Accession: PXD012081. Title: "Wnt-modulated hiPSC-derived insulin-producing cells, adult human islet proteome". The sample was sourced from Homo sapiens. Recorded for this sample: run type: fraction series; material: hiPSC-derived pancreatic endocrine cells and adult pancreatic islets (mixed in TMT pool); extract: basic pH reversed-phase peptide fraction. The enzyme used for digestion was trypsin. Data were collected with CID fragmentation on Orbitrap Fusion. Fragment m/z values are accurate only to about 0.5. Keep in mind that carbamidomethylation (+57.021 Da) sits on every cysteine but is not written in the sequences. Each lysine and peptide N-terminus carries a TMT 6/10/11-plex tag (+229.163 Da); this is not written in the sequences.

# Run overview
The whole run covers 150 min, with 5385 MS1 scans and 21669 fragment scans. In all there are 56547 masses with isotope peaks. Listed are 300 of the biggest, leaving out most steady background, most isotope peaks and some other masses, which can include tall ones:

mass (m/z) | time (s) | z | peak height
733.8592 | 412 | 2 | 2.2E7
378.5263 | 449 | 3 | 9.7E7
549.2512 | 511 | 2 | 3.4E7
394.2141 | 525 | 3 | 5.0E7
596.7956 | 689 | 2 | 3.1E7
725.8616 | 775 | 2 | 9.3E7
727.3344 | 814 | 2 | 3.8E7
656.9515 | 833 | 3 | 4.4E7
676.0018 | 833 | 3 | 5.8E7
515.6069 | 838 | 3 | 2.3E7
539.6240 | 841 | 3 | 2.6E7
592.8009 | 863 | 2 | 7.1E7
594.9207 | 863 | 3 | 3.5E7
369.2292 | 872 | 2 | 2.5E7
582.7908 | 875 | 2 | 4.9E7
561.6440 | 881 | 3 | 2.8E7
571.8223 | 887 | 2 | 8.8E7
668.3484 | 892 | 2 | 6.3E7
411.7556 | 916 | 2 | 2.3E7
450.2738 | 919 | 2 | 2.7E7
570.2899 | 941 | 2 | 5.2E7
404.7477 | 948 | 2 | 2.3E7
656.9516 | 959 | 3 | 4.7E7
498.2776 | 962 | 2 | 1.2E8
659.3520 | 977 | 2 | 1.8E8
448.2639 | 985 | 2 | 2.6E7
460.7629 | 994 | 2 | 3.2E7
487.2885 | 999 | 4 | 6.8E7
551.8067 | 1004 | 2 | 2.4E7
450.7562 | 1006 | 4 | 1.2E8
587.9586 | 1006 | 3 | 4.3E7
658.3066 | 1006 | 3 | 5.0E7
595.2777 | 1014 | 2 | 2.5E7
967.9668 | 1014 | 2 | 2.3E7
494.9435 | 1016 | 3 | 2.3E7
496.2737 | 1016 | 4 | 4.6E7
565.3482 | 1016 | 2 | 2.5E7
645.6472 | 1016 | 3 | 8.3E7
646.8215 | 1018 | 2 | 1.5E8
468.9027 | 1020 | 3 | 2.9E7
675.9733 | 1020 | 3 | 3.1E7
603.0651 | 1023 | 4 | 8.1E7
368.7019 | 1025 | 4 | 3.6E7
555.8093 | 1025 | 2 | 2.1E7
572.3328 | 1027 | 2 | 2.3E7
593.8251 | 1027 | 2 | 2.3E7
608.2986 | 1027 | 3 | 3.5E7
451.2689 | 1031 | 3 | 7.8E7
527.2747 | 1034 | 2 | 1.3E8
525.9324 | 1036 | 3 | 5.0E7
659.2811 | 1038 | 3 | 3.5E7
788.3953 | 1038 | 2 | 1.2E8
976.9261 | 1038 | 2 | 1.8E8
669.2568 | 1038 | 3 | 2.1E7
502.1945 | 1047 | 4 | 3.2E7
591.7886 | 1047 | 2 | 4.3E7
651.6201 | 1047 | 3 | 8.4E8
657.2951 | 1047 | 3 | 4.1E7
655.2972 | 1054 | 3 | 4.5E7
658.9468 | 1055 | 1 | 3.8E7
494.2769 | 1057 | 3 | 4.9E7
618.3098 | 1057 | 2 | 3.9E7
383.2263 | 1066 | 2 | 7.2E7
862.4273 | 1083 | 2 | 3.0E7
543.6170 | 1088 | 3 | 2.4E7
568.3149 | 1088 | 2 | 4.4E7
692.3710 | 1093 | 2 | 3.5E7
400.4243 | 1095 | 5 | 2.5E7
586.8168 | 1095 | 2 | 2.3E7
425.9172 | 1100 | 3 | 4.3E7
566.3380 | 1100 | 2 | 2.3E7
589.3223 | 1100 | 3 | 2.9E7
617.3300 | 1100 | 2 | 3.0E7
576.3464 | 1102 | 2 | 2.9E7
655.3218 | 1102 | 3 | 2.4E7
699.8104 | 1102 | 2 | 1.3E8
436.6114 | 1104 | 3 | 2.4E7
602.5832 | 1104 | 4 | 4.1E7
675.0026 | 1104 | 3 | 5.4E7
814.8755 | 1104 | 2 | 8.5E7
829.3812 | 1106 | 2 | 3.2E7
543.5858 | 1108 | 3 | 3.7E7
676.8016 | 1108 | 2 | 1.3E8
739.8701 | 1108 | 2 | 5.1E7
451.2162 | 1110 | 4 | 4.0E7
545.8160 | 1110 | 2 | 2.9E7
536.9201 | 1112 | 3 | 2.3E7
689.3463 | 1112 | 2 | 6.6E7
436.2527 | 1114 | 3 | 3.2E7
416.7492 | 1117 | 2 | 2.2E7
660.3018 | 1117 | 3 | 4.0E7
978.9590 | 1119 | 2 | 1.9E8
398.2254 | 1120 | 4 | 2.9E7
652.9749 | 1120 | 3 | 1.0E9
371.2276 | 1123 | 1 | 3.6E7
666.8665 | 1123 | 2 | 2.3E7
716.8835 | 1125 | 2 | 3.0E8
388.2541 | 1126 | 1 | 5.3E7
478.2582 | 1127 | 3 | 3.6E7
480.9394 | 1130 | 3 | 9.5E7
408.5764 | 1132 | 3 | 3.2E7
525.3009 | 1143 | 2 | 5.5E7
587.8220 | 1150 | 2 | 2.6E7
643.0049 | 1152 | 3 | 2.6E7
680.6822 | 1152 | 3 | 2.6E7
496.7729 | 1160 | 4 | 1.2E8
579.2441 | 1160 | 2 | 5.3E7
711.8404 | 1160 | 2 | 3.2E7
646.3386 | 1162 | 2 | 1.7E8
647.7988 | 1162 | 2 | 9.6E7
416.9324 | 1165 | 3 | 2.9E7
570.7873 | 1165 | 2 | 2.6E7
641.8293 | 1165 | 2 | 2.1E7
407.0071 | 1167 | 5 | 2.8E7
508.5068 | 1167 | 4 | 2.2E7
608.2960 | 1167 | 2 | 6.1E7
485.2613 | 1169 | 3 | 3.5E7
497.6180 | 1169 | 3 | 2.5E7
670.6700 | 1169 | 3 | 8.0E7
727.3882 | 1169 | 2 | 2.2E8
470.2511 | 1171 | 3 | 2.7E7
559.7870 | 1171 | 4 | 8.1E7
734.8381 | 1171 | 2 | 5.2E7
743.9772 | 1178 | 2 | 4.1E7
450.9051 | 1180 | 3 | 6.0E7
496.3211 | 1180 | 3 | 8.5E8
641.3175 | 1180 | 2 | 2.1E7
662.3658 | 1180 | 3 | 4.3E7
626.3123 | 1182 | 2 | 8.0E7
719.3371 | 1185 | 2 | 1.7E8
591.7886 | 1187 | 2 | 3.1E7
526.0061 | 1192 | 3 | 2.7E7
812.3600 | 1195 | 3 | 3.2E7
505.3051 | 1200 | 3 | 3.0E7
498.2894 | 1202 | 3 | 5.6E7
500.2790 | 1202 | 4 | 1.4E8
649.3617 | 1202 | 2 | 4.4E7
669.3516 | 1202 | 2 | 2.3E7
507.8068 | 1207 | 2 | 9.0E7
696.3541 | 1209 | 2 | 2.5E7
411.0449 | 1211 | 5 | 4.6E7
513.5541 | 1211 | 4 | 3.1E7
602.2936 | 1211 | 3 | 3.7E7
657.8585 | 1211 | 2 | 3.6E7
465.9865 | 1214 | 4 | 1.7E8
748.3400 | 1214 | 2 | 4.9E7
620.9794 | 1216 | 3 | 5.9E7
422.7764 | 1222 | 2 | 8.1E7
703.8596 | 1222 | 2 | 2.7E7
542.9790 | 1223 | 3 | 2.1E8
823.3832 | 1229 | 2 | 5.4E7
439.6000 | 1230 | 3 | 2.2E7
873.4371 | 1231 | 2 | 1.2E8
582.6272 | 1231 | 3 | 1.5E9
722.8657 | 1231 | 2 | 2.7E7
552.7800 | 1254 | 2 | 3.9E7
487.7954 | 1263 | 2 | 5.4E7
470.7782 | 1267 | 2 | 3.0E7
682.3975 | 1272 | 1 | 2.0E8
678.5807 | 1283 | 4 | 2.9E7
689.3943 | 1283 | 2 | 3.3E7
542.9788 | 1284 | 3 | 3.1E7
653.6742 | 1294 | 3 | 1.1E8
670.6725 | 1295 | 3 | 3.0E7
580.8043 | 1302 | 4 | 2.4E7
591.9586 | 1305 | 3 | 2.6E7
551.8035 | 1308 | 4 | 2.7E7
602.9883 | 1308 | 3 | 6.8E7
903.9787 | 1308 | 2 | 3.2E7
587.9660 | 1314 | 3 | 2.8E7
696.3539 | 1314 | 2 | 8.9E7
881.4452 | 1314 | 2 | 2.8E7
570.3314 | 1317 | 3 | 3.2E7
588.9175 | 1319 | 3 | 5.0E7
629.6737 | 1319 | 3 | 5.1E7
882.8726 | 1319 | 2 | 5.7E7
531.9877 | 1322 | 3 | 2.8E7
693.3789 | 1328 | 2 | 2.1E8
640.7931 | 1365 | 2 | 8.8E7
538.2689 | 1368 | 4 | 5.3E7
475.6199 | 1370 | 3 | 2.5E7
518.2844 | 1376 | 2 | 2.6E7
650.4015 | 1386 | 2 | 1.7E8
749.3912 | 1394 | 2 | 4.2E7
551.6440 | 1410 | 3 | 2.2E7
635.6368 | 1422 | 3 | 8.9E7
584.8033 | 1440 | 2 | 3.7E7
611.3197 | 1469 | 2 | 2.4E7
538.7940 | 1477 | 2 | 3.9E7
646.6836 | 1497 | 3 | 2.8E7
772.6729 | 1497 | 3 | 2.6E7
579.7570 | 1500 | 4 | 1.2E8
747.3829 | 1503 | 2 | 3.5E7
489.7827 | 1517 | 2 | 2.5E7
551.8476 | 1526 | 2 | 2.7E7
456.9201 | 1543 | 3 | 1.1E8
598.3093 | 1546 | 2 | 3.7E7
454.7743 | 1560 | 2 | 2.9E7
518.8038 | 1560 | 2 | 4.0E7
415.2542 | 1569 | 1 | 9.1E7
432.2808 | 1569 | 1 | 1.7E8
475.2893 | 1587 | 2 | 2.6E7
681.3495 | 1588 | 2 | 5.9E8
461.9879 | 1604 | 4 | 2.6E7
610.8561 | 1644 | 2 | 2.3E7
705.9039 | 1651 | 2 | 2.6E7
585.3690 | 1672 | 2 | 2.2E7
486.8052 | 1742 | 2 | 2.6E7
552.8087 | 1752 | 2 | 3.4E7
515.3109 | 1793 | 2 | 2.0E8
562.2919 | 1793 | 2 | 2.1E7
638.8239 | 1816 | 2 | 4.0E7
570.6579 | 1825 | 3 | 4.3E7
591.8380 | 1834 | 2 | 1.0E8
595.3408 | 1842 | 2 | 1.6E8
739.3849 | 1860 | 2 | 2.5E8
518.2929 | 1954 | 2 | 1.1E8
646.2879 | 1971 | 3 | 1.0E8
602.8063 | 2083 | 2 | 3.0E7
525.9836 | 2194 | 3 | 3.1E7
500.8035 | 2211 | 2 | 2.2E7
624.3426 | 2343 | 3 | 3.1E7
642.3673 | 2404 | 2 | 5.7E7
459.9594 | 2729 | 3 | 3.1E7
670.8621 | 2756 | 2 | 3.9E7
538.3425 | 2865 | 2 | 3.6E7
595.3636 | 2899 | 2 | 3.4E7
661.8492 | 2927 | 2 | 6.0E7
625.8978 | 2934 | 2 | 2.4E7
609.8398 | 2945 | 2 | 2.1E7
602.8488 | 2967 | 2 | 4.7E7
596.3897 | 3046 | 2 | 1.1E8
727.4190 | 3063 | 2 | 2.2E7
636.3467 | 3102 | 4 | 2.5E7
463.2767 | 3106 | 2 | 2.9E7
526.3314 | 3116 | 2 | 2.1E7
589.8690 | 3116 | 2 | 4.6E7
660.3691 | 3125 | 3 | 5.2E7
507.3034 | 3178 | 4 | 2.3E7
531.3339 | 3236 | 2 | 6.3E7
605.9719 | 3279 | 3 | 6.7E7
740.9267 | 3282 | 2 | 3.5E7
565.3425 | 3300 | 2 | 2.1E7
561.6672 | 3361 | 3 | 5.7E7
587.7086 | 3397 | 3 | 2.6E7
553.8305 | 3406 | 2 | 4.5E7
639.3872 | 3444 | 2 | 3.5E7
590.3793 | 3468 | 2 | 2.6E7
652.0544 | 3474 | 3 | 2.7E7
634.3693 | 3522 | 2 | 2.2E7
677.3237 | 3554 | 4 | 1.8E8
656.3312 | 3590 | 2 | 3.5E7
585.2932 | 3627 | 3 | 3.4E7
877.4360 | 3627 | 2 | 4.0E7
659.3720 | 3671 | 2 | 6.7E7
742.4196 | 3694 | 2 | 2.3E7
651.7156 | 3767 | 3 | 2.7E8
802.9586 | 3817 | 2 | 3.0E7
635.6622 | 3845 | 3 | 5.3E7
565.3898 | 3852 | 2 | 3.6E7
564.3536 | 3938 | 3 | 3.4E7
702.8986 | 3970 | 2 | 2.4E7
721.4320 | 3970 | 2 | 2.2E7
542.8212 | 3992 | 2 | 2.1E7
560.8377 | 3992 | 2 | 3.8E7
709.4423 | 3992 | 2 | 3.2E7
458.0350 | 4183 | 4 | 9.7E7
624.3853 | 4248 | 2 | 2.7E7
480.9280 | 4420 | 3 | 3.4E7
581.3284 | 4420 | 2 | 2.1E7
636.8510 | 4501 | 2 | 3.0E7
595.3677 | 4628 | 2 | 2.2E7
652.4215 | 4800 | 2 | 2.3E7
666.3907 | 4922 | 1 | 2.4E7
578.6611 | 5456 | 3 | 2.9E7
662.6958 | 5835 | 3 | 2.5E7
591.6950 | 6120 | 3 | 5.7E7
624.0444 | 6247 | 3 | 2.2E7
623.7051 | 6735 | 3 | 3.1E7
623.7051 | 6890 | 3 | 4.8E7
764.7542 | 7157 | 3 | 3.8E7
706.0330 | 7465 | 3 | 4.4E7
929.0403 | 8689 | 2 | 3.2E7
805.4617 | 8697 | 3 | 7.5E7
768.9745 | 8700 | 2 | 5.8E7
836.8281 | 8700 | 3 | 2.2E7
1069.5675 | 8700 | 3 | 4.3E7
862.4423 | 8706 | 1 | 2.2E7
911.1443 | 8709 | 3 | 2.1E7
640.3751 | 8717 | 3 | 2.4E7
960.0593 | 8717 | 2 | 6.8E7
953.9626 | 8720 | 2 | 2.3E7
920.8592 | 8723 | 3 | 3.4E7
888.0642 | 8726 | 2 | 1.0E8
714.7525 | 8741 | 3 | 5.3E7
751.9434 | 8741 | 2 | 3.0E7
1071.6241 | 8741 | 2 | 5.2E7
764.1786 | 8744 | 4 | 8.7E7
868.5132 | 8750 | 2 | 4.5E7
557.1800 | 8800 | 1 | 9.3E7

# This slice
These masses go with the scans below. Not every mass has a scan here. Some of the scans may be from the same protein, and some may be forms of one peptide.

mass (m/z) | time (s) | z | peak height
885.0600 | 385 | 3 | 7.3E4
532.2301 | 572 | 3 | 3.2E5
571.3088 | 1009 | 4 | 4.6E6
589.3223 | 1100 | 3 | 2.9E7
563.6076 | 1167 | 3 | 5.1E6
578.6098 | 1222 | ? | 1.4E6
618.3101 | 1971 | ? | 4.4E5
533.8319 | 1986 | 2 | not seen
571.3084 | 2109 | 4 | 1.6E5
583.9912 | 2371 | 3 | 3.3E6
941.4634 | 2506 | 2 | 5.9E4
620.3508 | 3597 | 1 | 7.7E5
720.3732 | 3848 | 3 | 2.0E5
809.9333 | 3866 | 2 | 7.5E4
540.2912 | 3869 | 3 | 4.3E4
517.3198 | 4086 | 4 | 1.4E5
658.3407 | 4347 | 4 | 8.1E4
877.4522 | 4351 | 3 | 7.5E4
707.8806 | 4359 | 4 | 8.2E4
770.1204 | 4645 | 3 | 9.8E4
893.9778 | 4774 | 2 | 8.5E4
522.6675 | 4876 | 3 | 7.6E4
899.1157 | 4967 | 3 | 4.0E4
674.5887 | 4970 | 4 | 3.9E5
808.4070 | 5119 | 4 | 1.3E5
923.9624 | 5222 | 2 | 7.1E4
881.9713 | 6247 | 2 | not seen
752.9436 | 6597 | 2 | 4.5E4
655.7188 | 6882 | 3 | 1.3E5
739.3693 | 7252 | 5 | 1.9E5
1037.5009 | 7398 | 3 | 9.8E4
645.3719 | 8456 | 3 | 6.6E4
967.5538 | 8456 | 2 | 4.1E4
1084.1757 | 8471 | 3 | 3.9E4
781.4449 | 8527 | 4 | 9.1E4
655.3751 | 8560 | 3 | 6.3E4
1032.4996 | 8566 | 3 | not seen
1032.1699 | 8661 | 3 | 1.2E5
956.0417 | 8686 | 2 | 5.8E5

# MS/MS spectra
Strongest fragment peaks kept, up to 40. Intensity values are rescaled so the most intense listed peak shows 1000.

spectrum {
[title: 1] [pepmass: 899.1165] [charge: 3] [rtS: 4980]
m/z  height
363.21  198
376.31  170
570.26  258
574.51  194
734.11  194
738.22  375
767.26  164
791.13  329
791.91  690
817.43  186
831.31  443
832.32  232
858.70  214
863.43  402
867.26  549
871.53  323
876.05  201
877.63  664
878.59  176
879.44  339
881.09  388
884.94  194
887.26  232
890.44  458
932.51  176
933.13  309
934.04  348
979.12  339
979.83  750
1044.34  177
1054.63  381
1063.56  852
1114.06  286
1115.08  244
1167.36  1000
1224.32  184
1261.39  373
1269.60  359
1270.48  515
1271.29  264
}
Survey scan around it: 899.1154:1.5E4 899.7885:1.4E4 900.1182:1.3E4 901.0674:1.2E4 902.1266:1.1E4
Match: KEDMFKDNFDEMDTSR, probability 99%
From: Tubulin gamma-1 chain (TUBG1, P23258)
Assignments: 363.21 (y3) | 734.11 (b6++ or b12-H2O+++) | 738.22 (y6) | 831.31 (b3) | 832.32 (b3 isotope) | 858.70 (y12-NH3++ or y12-H2O++) | 867.26 (y12++) | 933.13 (y13++) | 979.83 (b10++) | 1044.34 (b11++) | 1054.63 (y15++) | 1114.06 (y9) | 1115.08 (y9 isotope) | 1167.36 (b13++) | 1261.39 (b15++)

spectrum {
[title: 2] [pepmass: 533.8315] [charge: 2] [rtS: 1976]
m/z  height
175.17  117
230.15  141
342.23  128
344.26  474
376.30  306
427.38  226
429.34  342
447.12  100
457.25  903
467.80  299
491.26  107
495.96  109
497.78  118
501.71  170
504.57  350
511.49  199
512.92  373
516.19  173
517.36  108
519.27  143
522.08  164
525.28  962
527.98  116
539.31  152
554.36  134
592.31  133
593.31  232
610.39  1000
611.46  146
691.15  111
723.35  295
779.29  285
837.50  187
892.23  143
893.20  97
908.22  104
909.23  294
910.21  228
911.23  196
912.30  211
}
Match: not identified

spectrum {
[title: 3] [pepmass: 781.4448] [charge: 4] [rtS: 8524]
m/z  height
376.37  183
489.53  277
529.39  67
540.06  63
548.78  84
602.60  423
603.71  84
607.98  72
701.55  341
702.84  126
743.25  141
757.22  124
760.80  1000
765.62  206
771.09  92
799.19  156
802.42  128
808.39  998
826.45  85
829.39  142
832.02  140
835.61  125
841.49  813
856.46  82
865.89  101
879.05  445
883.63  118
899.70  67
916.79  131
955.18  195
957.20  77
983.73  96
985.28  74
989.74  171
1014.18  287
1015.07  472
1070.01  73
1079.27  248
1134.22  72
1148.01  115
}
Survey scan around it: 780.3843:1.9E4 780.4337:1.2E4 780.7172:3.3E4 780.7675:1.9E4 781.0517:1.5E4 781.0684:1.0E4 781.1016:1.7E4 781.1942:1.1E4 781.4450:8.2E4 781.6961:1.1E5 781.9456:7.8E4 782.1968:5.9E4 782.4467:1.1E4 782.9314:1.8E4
Match: ALDTLLEQTPKEDDEHQVIIK, probability 99%
From: DmX-like protein 2 (DMXL2, Q8TDJ6)
Assignments: 376.37 (y1) | 489.53 (y2) | 529.39 (b3) | 602.60 (y3) | 603.71 (y3 isotope) | 607.98 (b9++) | 701.55 (y4) | 765.62 (b16+++) | 808.39 (b17+++) | 829.39 (y5) | 832.02 (y17+++) | 841.49 (b18+++) | 856.46 (b6) | 865.89 (y18+++) | 879.05 (b19+++) | 899.70 (b12++) | 916.79 (b20+++) | 955.18 (y12++) | 957.20 (b13++) | 1079.27 (b15++) | 1134.22 (y15++) | 1148.01 (b16++)

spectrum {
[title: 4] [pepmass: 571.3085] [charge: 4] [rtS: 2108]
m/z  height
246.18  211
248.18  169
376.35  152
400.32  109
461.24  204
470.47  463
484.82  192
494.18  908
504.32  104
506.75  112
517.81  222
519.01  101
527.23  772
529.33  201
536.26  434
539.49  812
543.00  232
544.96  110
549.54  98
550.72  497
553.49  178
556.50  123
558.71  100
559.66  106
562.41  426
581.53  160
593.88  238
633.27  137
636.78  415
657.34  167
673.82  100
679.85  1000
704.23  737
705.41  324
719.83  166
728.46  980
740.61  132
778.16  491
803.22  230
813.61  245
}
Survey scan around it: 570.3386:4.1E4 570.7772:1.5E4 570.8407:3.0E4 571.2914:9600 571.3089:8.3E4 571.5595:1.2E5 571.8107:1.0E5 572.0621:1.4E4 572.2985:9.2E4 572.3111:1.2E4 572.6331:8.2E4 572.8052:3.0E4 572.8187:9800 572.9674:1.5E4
Match: no reliable match

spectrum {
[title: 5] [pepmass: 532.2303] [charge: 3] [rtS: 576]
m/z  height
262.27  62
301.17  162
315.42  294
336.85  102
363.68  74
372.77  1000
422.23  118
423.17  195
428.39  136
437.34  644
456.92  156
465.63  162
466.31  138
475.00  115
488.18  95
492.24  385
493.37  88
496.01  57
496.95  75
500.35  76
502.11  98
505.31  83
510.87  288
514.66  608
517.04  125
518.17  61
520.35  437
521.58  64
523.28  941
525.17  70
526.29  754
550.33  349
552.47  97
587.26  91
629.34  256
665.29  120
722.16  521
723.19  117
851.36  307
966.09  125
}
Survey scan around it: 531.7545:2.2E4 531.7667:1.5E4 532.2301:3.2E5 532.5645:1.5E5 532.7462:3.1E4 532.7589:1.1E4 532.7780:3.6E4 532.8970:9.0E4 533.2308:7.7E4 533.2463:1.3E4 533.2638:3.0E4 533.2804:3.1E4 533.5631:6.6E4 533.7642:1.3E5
Match: FDHDEGDQCSR, probability 99%
From: cGMP-specific 3',5'-cyclic phosphodiesterase (PDE5A, O76074)
Assignments: 262.27 (y2) | 315.42 (b3++) | 372.77 (b4++) | 422.23 (y3) | 428.39 (b5-H2O++) | 437.34 (b5++) | 456.92 (b6-H2O++) | 465.63 (b6++) | 492.24 (b2) | 493.37 (b2 isotope) | 523.28 (b7++) | 526.29 (precursor-H2O+++) | 550.33 (y4) | 552.47 (y9++) | 587.26 (b8++) | 629.34 (b3) | 665.29 (y5) | 722.16 (y6) | 723.19 (y6 isotope) | 851.36 (y7)

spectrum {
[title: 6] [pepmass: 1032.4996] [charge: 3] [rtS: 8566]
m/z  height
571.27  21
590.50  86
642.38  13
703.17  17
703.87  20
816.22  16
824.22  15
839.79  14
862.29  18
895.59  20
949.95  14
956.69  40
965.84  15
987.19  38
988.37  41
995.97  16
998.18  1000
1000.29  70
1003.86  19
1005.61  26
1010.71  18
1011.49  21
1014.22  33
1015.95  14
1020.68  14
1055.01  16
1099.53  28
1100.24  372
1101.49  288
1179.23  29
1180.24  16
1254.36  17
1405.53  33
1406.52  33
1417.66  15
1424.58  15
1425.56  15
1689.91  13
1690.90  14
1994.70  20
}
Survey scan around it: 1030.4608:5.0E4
Match: GGMDYAYIPPPGLQ[Deamidated]PEPGYGYAPNQGR, probability 55%; or GGMDYAYIPPPGLQPEPGYGYAPNQGR selected as M+1, probability 10%
The extra dalton could be deamidation or an isotope peak.
From: Lipoma-preferred partner (LPP, Q93052), if the peptide is right
Assignments (best match): 571.27 (y5) | 987.19 (b7) | 998.18 (y19++) | 1100.24 (b8) | 1405.53 (y13) | 1406.52 (y13 isotope)

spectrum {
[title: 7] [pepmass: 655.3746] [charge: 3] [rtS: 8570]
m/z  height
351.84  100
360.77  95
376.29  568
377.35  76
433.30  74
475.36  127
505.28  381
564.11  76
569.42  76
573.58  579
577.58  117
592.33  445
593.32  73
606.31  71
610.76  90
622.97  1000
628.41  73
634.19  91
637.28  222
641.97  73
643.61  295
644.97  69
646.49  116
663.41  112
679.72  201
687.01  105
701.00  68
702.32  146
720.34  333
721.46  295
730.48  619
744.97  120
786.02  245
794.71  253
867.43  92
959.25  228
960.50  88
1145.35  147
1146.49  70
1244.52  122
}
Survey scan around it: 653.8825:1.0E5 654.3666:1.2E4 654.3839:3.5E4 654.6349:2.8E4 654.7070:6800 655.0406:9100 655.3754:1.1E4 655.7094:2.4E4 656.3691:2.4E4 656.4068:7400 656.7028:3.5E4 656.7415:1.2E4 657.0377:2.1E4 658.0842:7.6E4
Match: LLLSSSEWVQSEK, probability 99%
From: Malonyl-CoA decarboxylase, mitochondrial (MLYCD, O95822)
Assignments: 360.77 (y4++) | 376.29 (y1) | 377.35 (y1 isotope) | 505.28 (y2) | 564.11 (b8-H2O++) | 569.42 (b3) | 573.58 (b8++) | 592.33 (y3) | 593.32 (y3 isotope) | 622.97 (b9++) | 628.41 (a4) | 687.01 (b10++) | 702.32 (y4-H2O) | 720.34 (y4) | 730.48 (b11++) | 786.02 (b12-H2O++) | 794.71 (b12++) | 959.25 (b7) | 1145.35 (b8) | 1146.49 (b8 isotope) | 1244.52 (b9)

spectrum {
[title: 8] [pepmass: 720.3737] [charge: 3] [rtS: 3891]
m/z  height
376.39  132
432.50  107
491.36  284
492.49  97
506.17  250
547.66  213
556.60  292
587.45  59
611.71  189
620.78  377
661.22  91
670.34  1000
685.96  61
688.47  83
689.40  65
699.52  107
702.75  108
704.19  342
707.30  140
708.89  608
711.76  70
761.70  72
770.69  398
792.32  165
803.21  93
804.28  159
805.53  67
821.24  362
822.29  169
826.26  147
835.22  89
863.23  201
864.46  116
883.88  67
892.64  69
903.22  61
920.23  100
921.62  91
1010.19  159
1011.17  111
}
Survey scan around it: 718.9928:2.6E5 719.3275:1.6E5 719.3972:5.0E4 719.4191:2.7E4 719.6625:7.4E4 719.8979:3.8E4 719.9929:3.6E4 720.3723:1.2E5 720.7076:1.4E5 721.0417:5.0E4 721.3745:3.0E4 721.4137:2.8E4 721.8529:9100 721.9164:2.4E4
Match: TCTTVAFTQVNSEDK, probability 99%
From: Large ribosomal subunit protein eL8 (RPL7A, P62424)
Assignments: 376.39 (y1) | 491.36 (y2 or b2) | 506.17 (b7++) | 556.60 (b8++) | 620.78 (b9++) | 670.34 (b10++) | 707.30 (y4) | 770.69 (b12++) | 792.32 (b5) | 804.28 (y5-NH3) | 821.24 (y5) | 822.29 (y5 isotope) | 835.22 (y13++ or b13++) | 863.23 (b6) | 892.64 (b14++) | 920.23 (y6)

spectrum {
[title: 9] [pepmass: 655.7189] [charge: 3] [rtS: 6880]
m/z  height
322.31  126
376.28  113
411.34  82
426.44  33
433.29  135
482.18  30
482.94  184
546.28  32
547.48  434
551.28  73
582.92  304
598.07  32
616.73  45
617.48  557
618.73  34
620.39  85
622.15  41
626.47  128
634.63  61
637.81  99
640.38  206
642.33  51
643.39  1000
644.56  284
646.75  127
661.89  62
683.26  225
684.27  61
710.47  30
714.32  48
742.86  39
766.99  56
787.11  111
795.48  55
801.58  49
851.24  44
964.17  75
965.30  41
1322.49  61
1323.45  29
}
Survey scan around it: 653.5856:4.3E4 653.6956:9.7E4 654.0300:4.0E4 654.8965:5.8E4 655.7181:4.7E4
Match: QPEVPALEASAPLGK, probability 99%
From: Putative monooxygenase p33MONOX (KIAA1191, Q96A73)
Assignments: 322.31 (y4++) | 376.28 (y1) | 433.29 (y2) | 482.94 (b7++) | 546.28 (y3) | 547.48 (b8++) | 582.92 (b9++) | 617.48 (b10-H2O++) | 626.47 (b10++) | 643.39 (y4) | 644.56 (y4 isotope) | 661.89 (b11++) | 683.26 (b4) | 684.27 (b4 isotope) | 710.47 (b12++) | 714.32 (y5) | 766.99 (b13++) | 801.58 (y6) | 851.24 (b6) | 1322.49 (b11) | 1323.45 (b11 isotope)

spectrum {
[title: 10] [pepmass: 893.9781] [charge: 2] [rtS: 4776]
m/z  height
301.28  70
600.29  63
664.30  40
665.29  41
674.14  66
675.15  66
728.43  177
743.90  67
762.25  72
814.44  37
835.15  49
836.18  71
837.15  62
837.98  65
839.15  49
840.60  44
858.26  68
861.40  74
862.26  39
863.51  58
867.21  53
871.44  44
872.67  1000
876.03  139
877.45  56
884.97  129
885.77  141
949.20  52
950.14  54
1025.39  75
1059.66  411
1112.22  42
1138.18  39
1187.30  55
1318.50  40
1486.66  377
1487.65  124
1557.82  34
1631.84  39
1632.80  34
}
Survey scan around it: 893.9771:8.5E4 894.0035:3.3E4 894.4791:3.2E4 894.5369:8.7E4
Match: APAMQPAEIQFAQR, probability 90%
From: Ribosomal RNA processing protein 1 homolog B (RRP1B, Q14684)
Assignments: 301.28 (b1) | 600.29 (b4) | 728.43 (b5) | 743.90 (y13++) | 762.25 (y6) | 884.97 (precursor-H2O++) | 885.77 (precursor-NH3++) | 1025.39 (b8) | 1059.66 (y9) | 1318.50 (y11) | 1486.66 (y13) | 1487.65 (y13 isotope)

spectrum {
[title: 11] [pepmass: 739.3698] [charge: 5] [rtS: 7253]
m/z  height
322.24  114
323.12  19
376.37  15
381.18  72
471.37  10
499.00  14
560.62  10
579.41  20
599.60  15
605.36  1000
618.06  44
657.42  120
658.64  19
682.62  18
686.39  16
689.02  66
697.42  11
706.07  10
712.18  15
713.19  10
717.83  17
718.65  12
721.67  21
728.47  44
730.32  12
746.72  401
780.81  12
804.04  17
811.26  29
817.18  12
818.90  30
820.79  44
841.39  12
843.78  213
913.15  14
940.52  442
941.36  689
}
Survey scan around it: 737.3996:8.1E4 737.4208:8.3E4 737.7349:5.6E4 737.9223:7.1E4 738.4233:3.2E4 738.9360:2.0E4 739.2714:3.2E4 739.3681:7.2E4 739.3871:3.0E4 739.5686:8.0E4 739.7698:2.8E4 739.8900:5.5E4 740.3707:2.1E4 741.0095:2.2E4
Match: QLPEEDLREAPEEDPRLPDNFRPPGEDFR, probability 90%
From: RNA-binding protein 12B (RBM12B, Q8IXT5)
Assignments: 322.24 (y2) | 605.36 (y15+++ or y5-H2O) | 618.06 (y10++) | 818.90 (b12++) | 940.52 (b14++)

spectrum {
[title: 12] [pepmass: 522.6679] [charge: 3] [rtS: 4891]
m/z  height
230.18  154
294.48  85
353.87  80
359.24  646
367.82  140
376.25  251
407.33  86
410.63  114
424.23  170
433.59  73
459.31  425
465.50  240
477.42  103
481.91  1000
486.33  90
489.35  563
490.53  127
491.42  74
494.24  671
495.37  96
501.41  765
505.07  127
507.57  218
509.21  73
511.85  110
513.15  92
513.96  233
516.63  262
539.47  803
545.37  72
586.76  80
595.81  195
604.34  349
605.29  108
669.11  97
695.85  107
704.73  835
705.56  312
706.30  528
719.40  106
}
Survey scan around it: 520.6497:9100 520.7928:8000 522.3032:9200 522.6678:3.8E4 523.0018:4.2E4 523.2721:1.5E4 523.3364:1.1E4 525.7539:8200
Match: KFLDDIK, probability 99%
From: (E3-independent) E2 ubiquitin-conjugating enzyme (UBE2O, Q9C0C9)
Assignments: 294.48 (b1++) | 367.82 (b2++) | 376.25 (y1) | 424.23 (b3++) | 481.91 (b4++) | 489.35 (y2) | 539.47 (b5++) | 586.76 (b6-H2O++) | 595.81 (b6++) | 604.34 (y3) | 605.29 (y3 isotope) | 706.30 (a2) | 719.40 (y4)

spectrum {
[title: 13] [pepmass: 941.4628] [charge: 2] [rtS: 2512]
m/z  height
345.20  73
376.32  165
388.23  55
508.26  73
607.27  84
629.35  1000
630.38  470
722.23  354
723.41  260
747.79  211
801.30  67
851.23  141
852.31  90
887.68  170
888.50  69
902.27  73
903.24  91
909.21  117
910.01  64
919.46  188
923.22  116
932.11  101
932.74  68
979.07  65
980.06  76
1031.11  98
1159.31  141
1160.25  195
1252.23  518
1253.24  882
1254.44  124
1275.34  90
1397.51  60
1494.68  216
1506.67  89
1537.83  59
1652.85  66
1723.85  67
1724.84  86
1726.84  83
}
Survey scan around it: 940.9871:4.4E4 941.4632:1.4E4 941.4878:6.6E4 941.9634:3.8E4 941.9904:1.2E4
Match: GTPPGLVAQSCCYSR, probability 60%
From: Alpha-tubulin N-acetyltransferase 1 (ATAT1, Q5SQI0), if the peptide is right
Assignments: 388.23 (b2) | 747.79 (y13++) | 851.23 (b7) | 852.31 (b7 isotope) | 932.11 (precursor-H2O++) | 1031.11 (y8) | 1397.51 (y12) | 1494.68 (y13)

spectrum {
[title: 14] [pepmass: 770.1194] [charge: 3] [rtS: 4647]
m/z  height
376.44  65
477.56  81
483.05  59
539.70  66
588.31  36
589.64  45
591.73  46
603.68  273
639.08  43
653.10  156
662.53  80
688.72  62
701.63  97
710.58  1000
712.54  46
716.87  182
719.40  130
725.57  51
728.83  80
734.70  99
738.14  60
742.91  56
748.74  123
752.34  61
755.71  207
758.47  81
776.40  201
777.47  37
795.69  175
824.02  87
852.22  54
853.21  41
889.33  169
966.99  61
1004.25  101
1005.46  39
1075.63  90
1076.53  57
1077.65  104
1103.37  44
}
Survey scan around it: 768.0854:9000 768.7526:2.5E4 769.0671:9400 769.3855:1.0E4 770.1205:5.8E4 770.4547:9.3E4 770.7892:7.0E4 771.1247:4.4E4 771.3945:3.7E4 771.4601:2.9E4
Match: no reliable match

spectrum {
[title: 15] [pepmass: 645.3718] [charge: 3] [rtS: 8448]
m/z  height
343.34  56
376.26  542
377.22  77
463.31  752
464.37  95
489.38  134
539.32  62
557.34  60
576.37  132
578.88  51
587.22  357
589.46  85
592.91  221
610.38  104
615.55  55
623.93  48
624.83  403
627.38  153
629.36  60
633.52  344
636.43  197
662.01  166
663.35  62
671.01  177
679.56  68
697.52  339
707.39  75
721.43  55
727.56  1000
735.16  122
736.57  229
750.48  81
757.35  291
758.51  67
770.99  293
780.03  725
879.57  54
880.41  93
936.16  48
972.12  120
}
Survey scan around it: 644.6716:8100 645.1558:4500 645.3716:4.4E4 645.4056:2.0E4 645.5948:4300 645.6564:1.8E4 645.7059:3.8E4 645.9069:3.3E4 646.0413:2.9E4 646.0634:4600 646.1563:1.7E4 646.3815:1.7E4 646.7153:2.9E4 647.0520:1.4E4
Match: IPVAFPSGDASSLSK, probability 99%
From: DmX-like protein 2 (DMXL2, Q8TDJ6)
Assignments: 343.34 (b1) | 376.26 (y1) | 377.22 (y1 isotope) | 463.31 (y2) | 464.37 (y2 isotope) | 539.32 (b3) | 557.34 (b9++) | 576.37 (y3) | 589.46 (y10++) | 592.91 (b10++) | 610.38 (b4) | 627.38 (b11-H2O++) | 636.43 (b11++) | 671.01 (b12-H2O++) | 727.56 (b13-H2O++) | 736.57 (b13++) | 750.48 (y5) | 757.35 (b5) | 758.51 (b5 isotope) | 770.99 (b14-H2O++) | 780.03 (b14++)

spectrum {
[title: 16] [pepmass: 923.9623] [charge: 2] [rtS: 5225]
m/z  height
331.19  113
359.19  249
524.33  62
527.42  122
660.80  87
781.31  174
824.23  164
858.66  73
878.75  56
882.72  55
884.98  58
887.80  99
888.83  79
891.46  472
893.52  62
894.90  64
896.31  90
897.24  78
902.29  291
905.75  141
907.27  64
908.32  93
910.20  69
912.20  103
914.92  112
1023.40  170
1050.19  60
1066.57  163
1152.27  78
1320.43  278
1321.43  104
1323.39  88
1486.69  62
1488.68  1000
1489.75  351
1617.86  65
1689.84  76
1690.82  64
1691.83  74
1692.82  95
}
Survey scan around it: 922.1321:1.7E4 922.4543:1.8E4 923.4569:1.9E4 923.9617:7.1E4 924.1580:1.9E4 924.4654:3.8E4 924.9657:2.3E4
Match: EPAPAEIEQEYWR, probability 99%
From: Protein Jumonji (JARID2, Q92833)
Assignments: 331.19 (a1) | 359.19 (b1) | 524.33 (y3) | 527.42 (b3) | 660.80 (y10++) | 781.31 (y5) | 824.23 (b6) | 910.20 (y6) | 914.92 (precursor-H2O++) | 1023.40 (y7) | 1066.57 (b8) | 1152.27 (y8) | 1320.43 (y10) | 1321.43 (y10 isotope) | 1323.39 (b10) | 1486.69 (b11) | 1488.68 (y12) | 1489.75 (y12 isotope)

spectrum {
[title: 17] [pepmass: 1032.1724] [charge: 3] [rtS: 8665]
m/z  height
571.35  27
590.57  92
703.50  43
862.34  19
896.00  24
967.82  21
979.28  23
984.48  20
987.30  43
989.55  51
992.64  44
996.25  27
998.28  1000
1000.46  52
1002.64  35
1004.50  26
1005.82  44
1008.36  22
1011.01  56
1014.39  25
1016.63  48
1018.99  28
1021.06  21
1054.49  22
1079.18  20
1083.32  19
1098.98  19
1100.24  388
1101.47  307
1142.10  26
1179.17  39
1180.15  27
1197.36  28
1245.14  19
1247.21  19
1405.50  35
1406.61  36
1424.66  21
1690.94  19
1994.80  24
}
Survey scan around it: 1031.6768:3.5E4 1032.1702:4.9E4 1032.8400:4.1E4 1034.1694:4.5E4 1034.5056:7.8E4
Match: GGMDYAYIPPPGLQPEPGYGYAPNQGR, probability 90%
From: Lipoma-preferred partner (LPP, Q93052)
Assignments: 571.35 (y5) | 703.50 (y13++) | 862.34 (y8) | 987.30 (b7) | 998.28 (y19++) | 1008.36 (y9-NH3) | 1054.49 (y20++) | 1100.24 (b8) | 1197.36 (b9) | 1405.50 (y13) | 1406.61 (y13 isotope)

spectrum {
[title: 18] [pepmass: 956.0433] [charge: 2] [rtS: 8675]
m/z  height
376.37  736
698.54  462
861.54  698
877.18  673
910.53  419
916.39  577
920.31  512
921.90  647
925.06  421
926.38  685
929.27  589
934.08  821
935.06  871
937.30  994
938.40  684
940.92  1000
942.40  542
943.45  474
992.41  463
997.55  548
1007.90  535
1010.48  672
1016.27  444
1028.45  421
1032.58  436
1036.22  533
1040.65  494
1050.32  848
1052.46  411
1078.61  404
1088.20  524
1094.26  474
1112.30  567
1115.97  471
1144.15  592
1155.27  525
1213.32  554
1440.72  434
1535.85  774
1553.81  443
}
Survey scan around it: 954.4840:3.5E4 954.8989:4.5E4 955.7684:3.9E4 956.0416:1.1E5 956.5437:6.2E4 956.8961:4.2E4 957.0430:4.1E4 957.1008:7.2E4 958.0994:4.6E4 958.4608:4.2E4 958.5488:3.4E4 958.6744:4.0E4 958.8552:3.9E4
Match: QLGGLYINFNADK, probability 99%
From: Deoxynucleotidyltransferase terminal-interacting protein 2 (DNTTIP2, Q5QJE6)
Assignments: 937.30 (y6) | 938.40 (y6 isotope) | 1050.32 (y7) | 1213.32 (y8) | 1440.72 (y11) | 1553.81 (y12)

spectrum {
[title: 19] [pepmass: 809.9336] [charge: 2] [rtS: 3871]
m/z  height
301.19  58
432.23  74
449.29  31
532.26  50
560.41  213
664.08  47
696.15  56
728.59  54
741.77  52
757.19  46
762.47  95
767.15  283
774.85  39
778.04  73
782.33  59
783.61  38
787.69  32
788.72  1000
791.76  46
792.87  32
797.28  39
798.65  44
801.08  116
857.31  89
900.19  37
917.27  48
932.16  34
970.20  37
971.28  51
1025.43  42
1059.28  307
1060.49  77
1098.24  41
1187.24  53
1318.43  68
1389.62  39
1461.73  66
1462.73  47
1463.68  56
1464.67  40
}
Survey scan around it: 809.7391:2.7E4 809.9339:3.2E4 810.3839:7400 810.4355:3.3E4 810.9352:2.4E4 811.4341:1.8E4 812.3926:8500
Relative to scan 10, the neutral mass is about 168.09 Da lighter. The peaks in common include that scan's b1, y6 and y9. Shifted by that mass: scan 10's b4 to 432.23 (b2 here), b5 to 560.41 (b3 here), b8 to 857.31 (b6 here).
Match: AMQPAEIQFAQR, probability 99%
From: Ribosomal RNA processing protein 1 homolog B (RRP1B, Q14684)
Assignments: 301.19 (b1) | 432.23 (b2) | 532.26 (a3) | 560.41 (b3) | 728.59 (b5) | 762.47 (y6) | 801.08 (precursor-H2O++) | 857.31 (b6) | 1059.28 (y9)

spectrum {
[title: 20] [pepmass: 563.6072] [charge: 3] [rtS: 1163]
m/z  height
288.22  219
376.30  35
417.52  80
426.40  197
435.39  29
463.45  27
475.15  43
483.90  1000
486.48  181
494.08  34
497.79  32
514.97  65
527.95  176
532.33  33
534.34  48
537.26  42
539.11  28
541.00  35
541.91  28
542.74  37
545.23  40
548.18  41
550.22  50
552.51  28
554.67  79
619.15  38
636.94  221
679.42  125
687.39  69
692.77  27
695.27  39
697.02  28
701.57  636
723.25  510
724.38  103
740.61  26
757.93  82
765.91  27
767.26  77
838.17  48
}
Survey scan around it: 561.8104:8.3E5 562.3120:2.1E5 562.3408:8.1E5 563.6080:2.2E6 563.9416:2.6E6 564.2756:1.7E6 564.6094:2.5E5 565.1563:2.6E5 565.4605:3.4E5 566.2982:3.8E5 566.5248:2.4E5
Match: TNYN[Deamidated]DRYDEIR, probability 90%
From: Large ribosomal subunit protein eL8 (RPL7A, P62424)
Assignments: 288.22 (y2) | 426.40 (y6++) | 483.90 (y7++) | 497.79 (b6++) | 636.94 (b8++) | 695.27 (y5) | 701.57 (b9++) | 723.25 (b4) | 724.38 (b4 isotope) | 757.93 (b10++) | 838.17 (b5)

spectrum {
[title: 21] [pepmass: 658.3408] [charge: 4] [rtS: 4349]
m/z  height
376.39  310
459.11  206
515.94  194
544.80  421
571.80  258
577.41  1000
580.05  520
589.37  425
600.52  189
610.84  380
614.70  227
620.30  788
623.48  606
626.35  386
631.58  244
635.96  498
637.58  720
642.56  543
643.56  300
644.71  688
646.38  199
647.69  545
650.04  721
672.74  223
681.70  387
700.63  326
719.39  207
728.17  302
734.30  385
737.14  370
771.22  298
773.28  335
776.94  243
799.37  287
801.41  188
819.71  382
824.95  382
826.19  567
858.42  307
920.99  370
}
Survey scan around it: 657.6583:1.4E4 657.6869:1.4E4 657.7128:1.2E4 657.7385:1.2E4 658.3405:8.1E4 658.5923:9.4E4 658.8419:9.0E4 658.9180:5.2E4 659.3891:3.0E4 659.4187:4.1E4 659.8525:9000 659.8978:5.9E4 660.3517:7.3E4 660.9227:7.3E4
Match: RLCQENQWLRDELAGTQQR, probability 99%
From: Kinesin light chain 4 (KLC4, Q9NSK0)
Assignments: 459.11 (b5++) | 515.94 (b6++) | 580.05 (b7++) | 589.37 (y5) | 672.74 (b8++) | 700.63 (b15+++) | 734.30 (b16+++) | 737.14 (y12++) | 773.28 (y7) | 776.94 (b17+++) | 801.41 (y13++) | 819.71 (b18+++) | 858.42 (y14++)

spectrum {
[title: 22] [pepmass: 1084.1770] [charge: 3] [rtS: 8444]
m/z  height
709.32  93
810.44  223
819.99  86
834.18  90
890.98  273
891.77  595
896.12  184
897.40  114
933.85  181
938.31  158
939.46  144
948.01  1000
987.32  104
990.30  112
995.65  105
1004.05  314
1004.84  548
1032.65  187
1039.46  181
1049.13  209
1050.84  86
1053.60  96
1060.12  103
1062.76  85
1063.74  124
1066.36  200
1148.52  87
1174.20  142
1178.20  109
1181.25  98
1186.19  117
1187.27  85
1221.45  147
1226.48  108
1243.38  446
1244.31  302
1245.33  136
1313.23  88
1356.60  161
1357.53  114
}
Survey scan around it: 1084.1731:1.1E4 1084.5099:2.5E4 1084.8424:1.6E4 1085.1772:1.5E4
Match: unknown

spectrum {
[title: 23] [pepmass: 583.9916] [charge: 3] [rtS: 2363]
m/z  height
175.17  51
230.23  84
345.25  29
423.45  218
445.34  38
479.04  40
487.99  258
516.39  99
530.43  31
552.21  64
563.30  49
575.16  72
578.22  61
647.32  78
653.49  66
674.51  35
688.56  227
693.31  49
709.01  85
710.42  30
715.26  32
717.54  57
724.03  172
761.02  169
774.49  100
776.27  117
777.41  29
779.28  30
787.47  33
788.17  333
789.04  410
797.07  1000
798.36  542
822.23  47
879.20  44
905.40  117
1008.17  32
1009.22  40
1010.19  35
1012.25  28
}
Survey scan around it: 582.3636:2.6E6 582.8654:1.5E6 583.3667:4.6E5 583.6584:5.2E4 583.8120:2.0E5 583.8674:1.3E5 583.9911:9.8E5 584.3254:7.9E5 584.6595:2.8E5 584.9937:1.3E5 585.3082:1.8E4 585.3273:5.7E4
Match: SQAMEELKAER, probability 99%
From: RNA polymerase-associated protein RTF1 homolog (RTF1, Q92541)
Assignments: 175.17 (y1) | 423.45 (y5++) | 445.34 (b2) | 487.99 (y6++) | 516.39 (b3) | 552.21 (y7++) | 578.22 (precursor-H2O+++) | 647.32 (b4) | 653.49 (y9++) | 688.56 (b8++) | 717.54 (y10++) | 724.03 (b9++) | 776.27 (b5) | 777.41 (b5 isotope) | 788.17 (b10++) | 905.40 (b6)

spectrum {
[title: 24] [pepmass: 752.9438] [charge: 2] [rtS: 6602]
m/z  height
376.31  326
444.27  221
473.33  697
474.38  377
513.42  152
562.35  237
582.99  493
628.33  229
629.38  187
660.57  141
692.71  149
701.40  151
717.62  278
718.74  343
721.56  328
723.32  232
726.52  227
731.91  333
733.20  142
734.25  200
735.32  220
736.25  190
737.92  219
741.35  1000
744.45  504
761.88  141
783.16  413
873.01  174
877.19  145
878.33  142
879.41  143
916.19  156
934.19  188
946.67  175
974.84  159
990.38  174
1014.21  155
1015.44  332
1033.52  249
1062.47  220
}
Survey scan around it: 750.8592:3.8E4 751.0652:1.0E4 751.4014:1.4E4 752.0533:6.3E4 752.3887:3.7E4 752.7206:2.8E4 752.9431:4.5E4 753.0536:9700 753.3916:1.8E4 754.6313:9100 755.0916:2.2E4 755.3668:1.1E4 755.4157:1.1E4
Match: VDALMSSVPK, probability 98%
From: UDP-glucose:glycoprotein glucosyltransferase 2 (UGGT2, Q9NYU1)
Assignments: 376.31 (y1) | 444.27 (b2) | 473.33 (y2) | 628.33 (b4) | 741.35 (b5-H2O) | 990.38 (y7)

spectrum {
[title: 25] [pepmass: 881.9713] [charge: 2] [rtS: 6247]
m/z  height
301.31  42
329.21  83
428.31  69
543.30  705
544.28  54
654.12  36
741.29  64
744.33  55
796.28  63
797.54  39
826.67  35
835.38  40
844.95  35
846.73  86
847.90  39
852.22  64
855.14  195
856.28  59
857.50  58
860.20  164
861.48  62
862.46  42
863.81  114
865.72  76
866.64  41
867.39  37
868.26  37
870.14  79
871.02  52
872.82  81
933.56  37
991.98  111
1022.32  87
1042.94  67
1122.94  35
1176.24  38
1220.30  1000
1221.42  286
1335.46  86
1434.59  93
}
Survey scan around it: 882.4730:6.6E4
Match: VVDPTPEQFQAFR, probability 90%
From: RAF proto-oncogene serine/threonine-protein kinase (RAF1, P04049)
Assignments: 301.31 (a1) | 329.21 (b1) | 428.31 (b2) | 543.30 (b3) | 544.28 (b3 isotope) | 741.29 (b5) | 796.28 (y6) | 872.82 (precursor-H2O++) | 1022.32 (y8) | 1220.30 (y10) | 1221.42 (y10 isotope) | 1335.46 (y11) | 1434.59 (y12)

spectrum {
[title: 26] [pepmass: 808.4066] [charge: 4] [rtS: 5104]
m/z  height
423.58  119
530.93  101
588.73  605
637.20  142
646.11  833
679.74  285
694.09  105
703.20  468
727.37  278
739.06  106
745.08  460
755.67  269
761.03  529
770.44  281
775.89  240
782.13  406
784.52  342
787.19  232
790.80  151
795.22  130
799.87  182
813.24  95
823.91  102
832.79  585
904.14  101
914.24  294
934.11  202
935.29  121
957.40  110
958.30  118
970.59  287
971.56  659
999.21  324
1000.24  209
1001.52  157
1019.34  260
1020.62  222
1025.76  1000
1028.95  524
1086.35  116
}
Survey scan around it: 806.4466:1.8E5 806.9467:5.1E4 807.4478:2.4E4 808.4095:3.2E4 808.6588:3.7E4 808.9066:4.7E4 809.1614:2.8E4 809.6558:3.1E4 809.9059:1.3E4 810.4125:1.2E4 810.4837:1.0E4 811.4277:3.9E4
Match: EKETNDDNYGPGPSLRPPNVACWR, probability 99%
From: Protein PRRC2C (PRRC2C, Q9Y520)
Assignments: 423.58 (b3++) | 530.93 (b5++) | 588.73 (b6++) | 646.11 (b7++) | 703.20 (b8++) | 727.37 (y12++) | 745.08 (b16+++) | 755.67 (y13++) | 784.52 (b9++) | 813.24 (b10++) | 832.79 (y15++) | 914.24 (y16++) | 958.30 (y23+++) | 999.21 (y8) | 1000.24 (y8 isotope) | 1028.95 (y18++) | 1086.35 (y19++)

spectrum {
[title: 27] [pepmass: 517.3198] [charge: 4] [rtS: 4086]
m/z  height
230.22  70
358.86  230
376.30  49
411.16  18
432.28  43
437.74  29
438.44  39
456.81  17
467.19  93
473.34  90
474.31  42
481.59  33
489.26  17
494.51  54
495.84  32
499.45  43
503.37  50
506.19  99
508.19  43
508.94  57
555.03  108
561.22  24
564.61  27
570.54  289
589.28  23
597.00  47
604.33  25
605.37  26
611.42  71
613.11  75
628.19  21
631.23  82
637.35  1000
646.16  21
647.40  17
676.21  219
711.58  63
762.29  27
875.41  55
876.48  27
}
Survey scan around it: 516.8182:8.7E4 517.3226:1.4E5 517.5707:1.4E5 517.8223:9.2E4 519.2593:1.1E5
Match: GKTEAYLEAIRK, probability 99%
From: Secretogranin-3 (SCG3, Q8WXD2)
Assignments: 358.86 (y4++) | 376.30 (y1) | 437.74 (b4++) | 473.34 (b5++) | 555.03 (b6++) | 597.00 (y8++) | 611.42 (b7++) | 676.21 (b8++) | 711.58 (b9++)

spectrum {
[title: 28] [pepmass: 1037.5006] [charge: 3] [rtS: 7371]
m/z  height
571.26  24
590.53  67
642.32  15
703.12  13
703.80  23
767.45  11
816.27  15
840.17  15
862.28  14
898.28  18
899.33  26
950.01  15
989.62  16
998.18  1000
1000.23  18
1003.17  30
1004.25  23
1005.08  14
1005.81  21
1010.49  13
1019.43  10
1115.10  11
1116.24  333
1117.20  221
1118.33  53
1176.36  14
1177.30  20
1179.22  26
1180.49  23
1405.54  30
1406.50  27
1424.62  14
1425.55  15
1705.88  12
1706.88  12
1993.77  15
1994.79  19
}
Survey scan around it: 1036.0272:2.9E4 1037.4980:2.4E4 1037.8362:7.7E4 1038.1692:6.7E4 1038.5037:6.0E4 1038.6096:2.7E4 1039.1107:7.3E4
Against scan 17, the neutral mass is about 15.98 Da heavier. The peaks in common include scan 17's y5, y13, y13++ and y19++. Moved by the same mass: that scan's b7 to 1003.17, b8 to 1116.24.
Match: GGM[Oxidation]DYAYIPPPGLQPEPGYGYAPNQGR, probability 90%
From: Lipoma-preferred partner (LPP, Q93052)
Assignments: 571.26 (y5) | 590.53 (y11++) | 703.80 (y13++) | 840.17 (b6) | 998.18 (y19++) | 1003.17 (b7) | 1004.25 (b7 isotope) | 1005.81 (b17-H2O++) | 1116.24 (b8) | 1117.20 (b8 isotope) | 1179.22 (y11) | 1405.54 (y13) | 1406.50 (y13 isotope)

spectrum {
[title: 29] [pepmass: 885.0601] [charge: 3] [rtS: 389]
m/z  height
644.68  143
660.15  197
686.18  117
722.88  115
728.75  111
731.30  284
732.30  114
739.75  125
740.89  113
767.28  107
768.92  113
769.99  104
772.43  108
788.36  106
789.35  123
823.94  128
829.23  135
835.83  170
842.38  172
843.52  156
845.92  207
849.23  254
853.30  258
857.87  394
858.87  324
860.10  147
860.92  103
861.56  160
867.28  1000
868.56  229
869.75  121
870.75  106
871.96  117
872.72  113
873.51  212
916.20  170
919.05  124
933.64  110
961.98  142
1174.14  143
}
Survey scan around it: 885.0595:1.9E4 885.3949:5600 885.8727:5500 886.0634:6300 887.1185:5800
Match: SSANAAGGANSGGGSSGGASGGGGGTDQDR, probability 90%
From: Transcription factor SOX-3 (SOX3, P41225)
Assignments: 660.15 (b5) | 731.30 (b6 or y18-H2O++) | 768.92 (y19++) | 916.20 (b9) | 919.05 (y10) | 961.98 (y24++)

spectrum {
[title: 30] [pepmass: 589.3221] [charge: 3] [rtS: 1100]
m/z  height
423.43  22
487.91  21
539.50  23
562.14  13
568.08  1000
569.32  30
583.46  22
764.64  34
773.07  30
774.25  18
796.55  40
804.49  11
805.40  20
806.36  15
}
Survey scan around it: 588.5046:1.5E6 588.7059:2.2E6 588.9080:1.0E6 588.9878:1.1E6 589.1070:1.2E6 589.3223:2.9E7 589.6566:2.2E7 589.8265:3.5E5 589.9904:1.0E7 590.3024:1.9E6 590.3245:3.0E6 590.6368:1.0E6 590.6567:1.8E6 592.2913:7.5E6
Relative to scan 23, the neutral mass is about 15.99 Da heavier. The peaks in common include scan 23's y5++ and y6++. Shifted by that mass, divided by the ion's charge: scan 23's b10++ to 796.55.
Match: SQAM[Oxidation]EELKAER, probability 90%
From: RNA polymerase-associated protein RTF1 homolog (RTF1, Q92541)
Assignments: 423.43 (y5++) | 487.91 (y6++) | 583.46 (precursor-H2O+++) | 796.55 (b10++)

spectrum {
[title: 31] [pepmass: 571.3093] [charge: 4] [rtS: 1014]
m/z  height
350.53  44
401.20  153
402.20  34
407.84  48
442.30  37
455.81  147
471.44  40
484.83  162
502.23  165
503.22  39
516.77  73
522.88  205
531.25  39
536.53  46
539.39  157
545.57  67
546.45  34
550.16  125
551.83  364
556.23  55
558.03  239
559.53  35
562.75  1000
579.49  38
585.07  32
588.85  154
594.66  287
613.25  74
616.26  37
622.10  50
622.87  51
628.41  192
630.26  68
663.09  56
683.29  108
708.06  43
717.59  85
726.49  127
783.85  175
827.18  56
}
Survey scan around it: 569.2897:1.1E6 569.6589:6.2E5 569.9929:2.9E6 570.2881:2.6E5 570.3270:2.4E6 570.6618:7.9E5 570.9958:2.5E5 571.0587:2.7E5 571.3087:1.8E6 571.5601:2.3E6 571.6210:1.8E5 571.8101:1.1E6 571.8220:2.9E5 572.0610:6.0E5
Match: KREESYLSNSQTPER, probability 90%
From: HAUS augmin-like complex subunit 6 (HAUS6, Q7Z4H7)
Assignments: 401.20 (y3) | 402.20 (y3 isotope) | 455.81 (b7+++) | 484.83 (b8+++) | 502.23 (y4) | 503.22 (y4 isotope) | 522.88 (b9+++) | 551.83 (b10+++) | 594.66 (b11+++) | 613.25 (y5-NH3) | 630.26 (y5) | 683.29 (b7++) | 717.59 (b8-H2O++ or y6) | 726.49 (b8++ or b2-NH3) | 783.85 (b9++) | 827.18 (b10++)

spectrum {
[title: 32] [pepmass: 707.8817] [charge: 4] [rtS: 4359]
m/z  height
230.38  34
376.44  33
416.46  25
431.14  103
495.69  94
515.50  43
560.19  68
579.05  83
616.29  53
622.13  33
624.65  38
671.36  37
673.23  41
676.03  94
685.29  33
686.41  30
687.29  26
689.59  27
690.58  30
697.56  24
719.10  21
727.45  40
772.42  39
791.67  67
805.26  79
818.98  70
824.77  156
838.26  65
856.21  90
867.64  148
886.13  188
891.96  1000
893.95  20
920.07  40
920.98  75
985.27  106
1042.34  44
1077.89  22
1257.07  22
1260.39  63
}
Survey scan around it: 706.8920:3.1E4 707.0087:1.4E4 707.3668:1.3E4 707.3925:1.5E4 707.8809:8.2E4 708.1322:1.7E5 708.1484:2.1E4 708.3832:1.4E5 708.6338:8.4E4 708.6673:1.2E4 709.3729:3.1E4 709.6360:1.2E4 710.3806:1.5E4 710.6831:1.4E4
Match: SVVCSGFEKEEEENLTRK, probability 99%
From: Cx9C motif-containing protein 4 (CMC4, P56277)
Assignments: 376.44 (y1) | 416.46 (b2) | 431.14 (y5++) | 495.69 (y6++) | 579.05 (y10+++) | 805.26 (y16+++) | 838.26 (y17+++) | 856.21 (b11++) | 867.64 (y10++) | 985.27 (b13++) | 1042.34 (b14++) | 1077.89 (y14++)

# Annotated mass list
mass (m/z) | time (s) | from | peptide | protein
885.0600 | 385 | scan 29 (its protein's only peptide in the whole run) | SSANAAGGANSGGGSSGGASGGGGGTDQDR | SOX3 (rests on one peptide)
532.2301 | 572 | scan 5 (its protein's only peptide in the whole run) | FDHDEGDQCSR | PDE5A (rests on one peptide)
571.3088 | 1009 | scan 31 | KREESYLSNSQTPER | HAUS6
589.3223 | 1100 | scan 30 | SQAM[Oxidation]EELKAER | RTF1
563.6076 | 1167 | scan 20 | TNYN[Deamidated]DRYDEIR | RPL7A
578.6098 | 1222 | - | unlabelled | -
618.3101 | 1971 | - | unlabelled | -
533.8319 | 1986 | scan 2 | unlabelled | -
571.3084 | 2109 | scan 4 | unlabelled | -
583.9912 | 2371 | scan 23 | SQAMEELKAER | RTF1
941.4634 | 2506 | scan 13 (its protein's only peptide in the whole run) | GTPPGLVAQSCCYSR (uncertain) | ATAT1, if the peptide is right (rests on one peptide)
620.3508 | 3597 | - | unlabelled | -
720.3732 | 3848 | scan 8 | TCTTVAFTQVNSEDK | RPL7A
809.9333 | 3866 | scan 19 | AMQPAEIQFAQR | RRP1B
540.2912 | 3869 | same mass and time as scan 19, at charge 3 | AMQPAEIQFAQR | RRP1B
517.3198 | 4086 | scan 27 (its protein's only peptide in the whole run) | GKTEAYLEAIRK | SCG3 (rests on one peptide)
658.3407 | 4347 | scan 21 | RLCQENQWLRDELAGTQQR | KLC4
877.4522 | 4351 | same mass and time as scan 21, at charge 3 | RLCQENQWLRDELAGTQQR | KLC4
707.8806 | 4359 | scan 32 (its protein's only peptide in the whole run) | SVVCSGFEKEEEENLTRK | CMC4 (rests on one peptide)
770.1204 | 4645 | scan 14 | unlabelled | -
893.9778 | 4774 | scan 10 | APAMQPAEIQFAQR | RRP1B
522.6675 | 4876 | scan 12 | KFLDDIK | UBE2O
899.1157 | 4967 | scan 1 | KEDMFKDNFDEMDTSR | TUBG1
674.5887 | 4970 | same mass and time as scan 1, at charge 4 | KEDMFKDNFDEMDTSR | TUBG1
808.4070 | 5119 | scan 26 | EKETNDDNYGPGPSLRPPNVACWR | PRRC2C
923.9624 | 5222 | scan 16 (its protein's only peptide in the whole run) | EPAPAEIEQEYWR | JARID2 (rests on one peptide)
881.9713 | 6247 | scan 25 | VVDPTPEQFQAFR | RAF1
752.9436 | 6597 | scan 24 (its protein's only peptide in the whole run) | VDALMSSVPK | UGGT2 (rests on one peptide)
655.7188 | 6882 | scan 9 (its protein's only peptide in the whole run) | QPEVPALEASAPLGK | KIAA1191 (rests on one peptide)
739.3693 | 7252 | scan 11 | QLPEEDLREAPEEDPRLPDNFRPPGEDFR | RBM12B
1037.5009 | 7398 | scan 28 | GGM[Oxidation]DYAYIPPPGLQPEPGYGYAPNQGR | LPP
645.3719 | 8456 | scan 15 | IPVAFPSGDASSLSK | DMXL2
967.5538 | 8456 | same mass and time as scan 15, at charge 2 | IPVAFPSGDASSLSK | DMXL2
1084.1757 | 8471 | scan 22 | unlabelled | -
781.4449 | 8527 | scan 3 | ALDTLLEQTPKEDDEHQVIIK | DMXL2
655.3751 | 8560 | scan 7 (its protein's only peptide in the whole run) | LLLSSSEWVQSEK | MLYCD (rests on one peptide)
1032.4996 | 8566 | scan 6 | GGMDYAYIPPPGLQ[Deamidated]PEPGYGYAPNQGR (uncertain) | LPP, if the peptide is right
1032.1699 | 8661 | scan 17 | GGMDYAYIPPPGLQPEPGYGYAPNQGR | LPP
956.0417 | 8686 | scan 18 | QLGGLYINFNADK | DNTTIP2

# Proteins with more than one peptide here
- Scans 3 and 15: 2 peptides of DmX-like protein 2 (DMXL2, Q8TDJ6). These scans cover residues 546-560 and 1811-1831 of its 3036 residues.
- Scans 8 and 20: 2 peptides of Large ribosomal subunit protein eL8 (RPL7A, P62424). These scans cover residues 198-212 and 224-234 of its 266 residues.
- Scans 10 and 19: 2 peptides of Ribosomal RNA processing protein 1 homolog B (RRP1B, Q14684). These scans cover residues 2-15 of its 758 residues.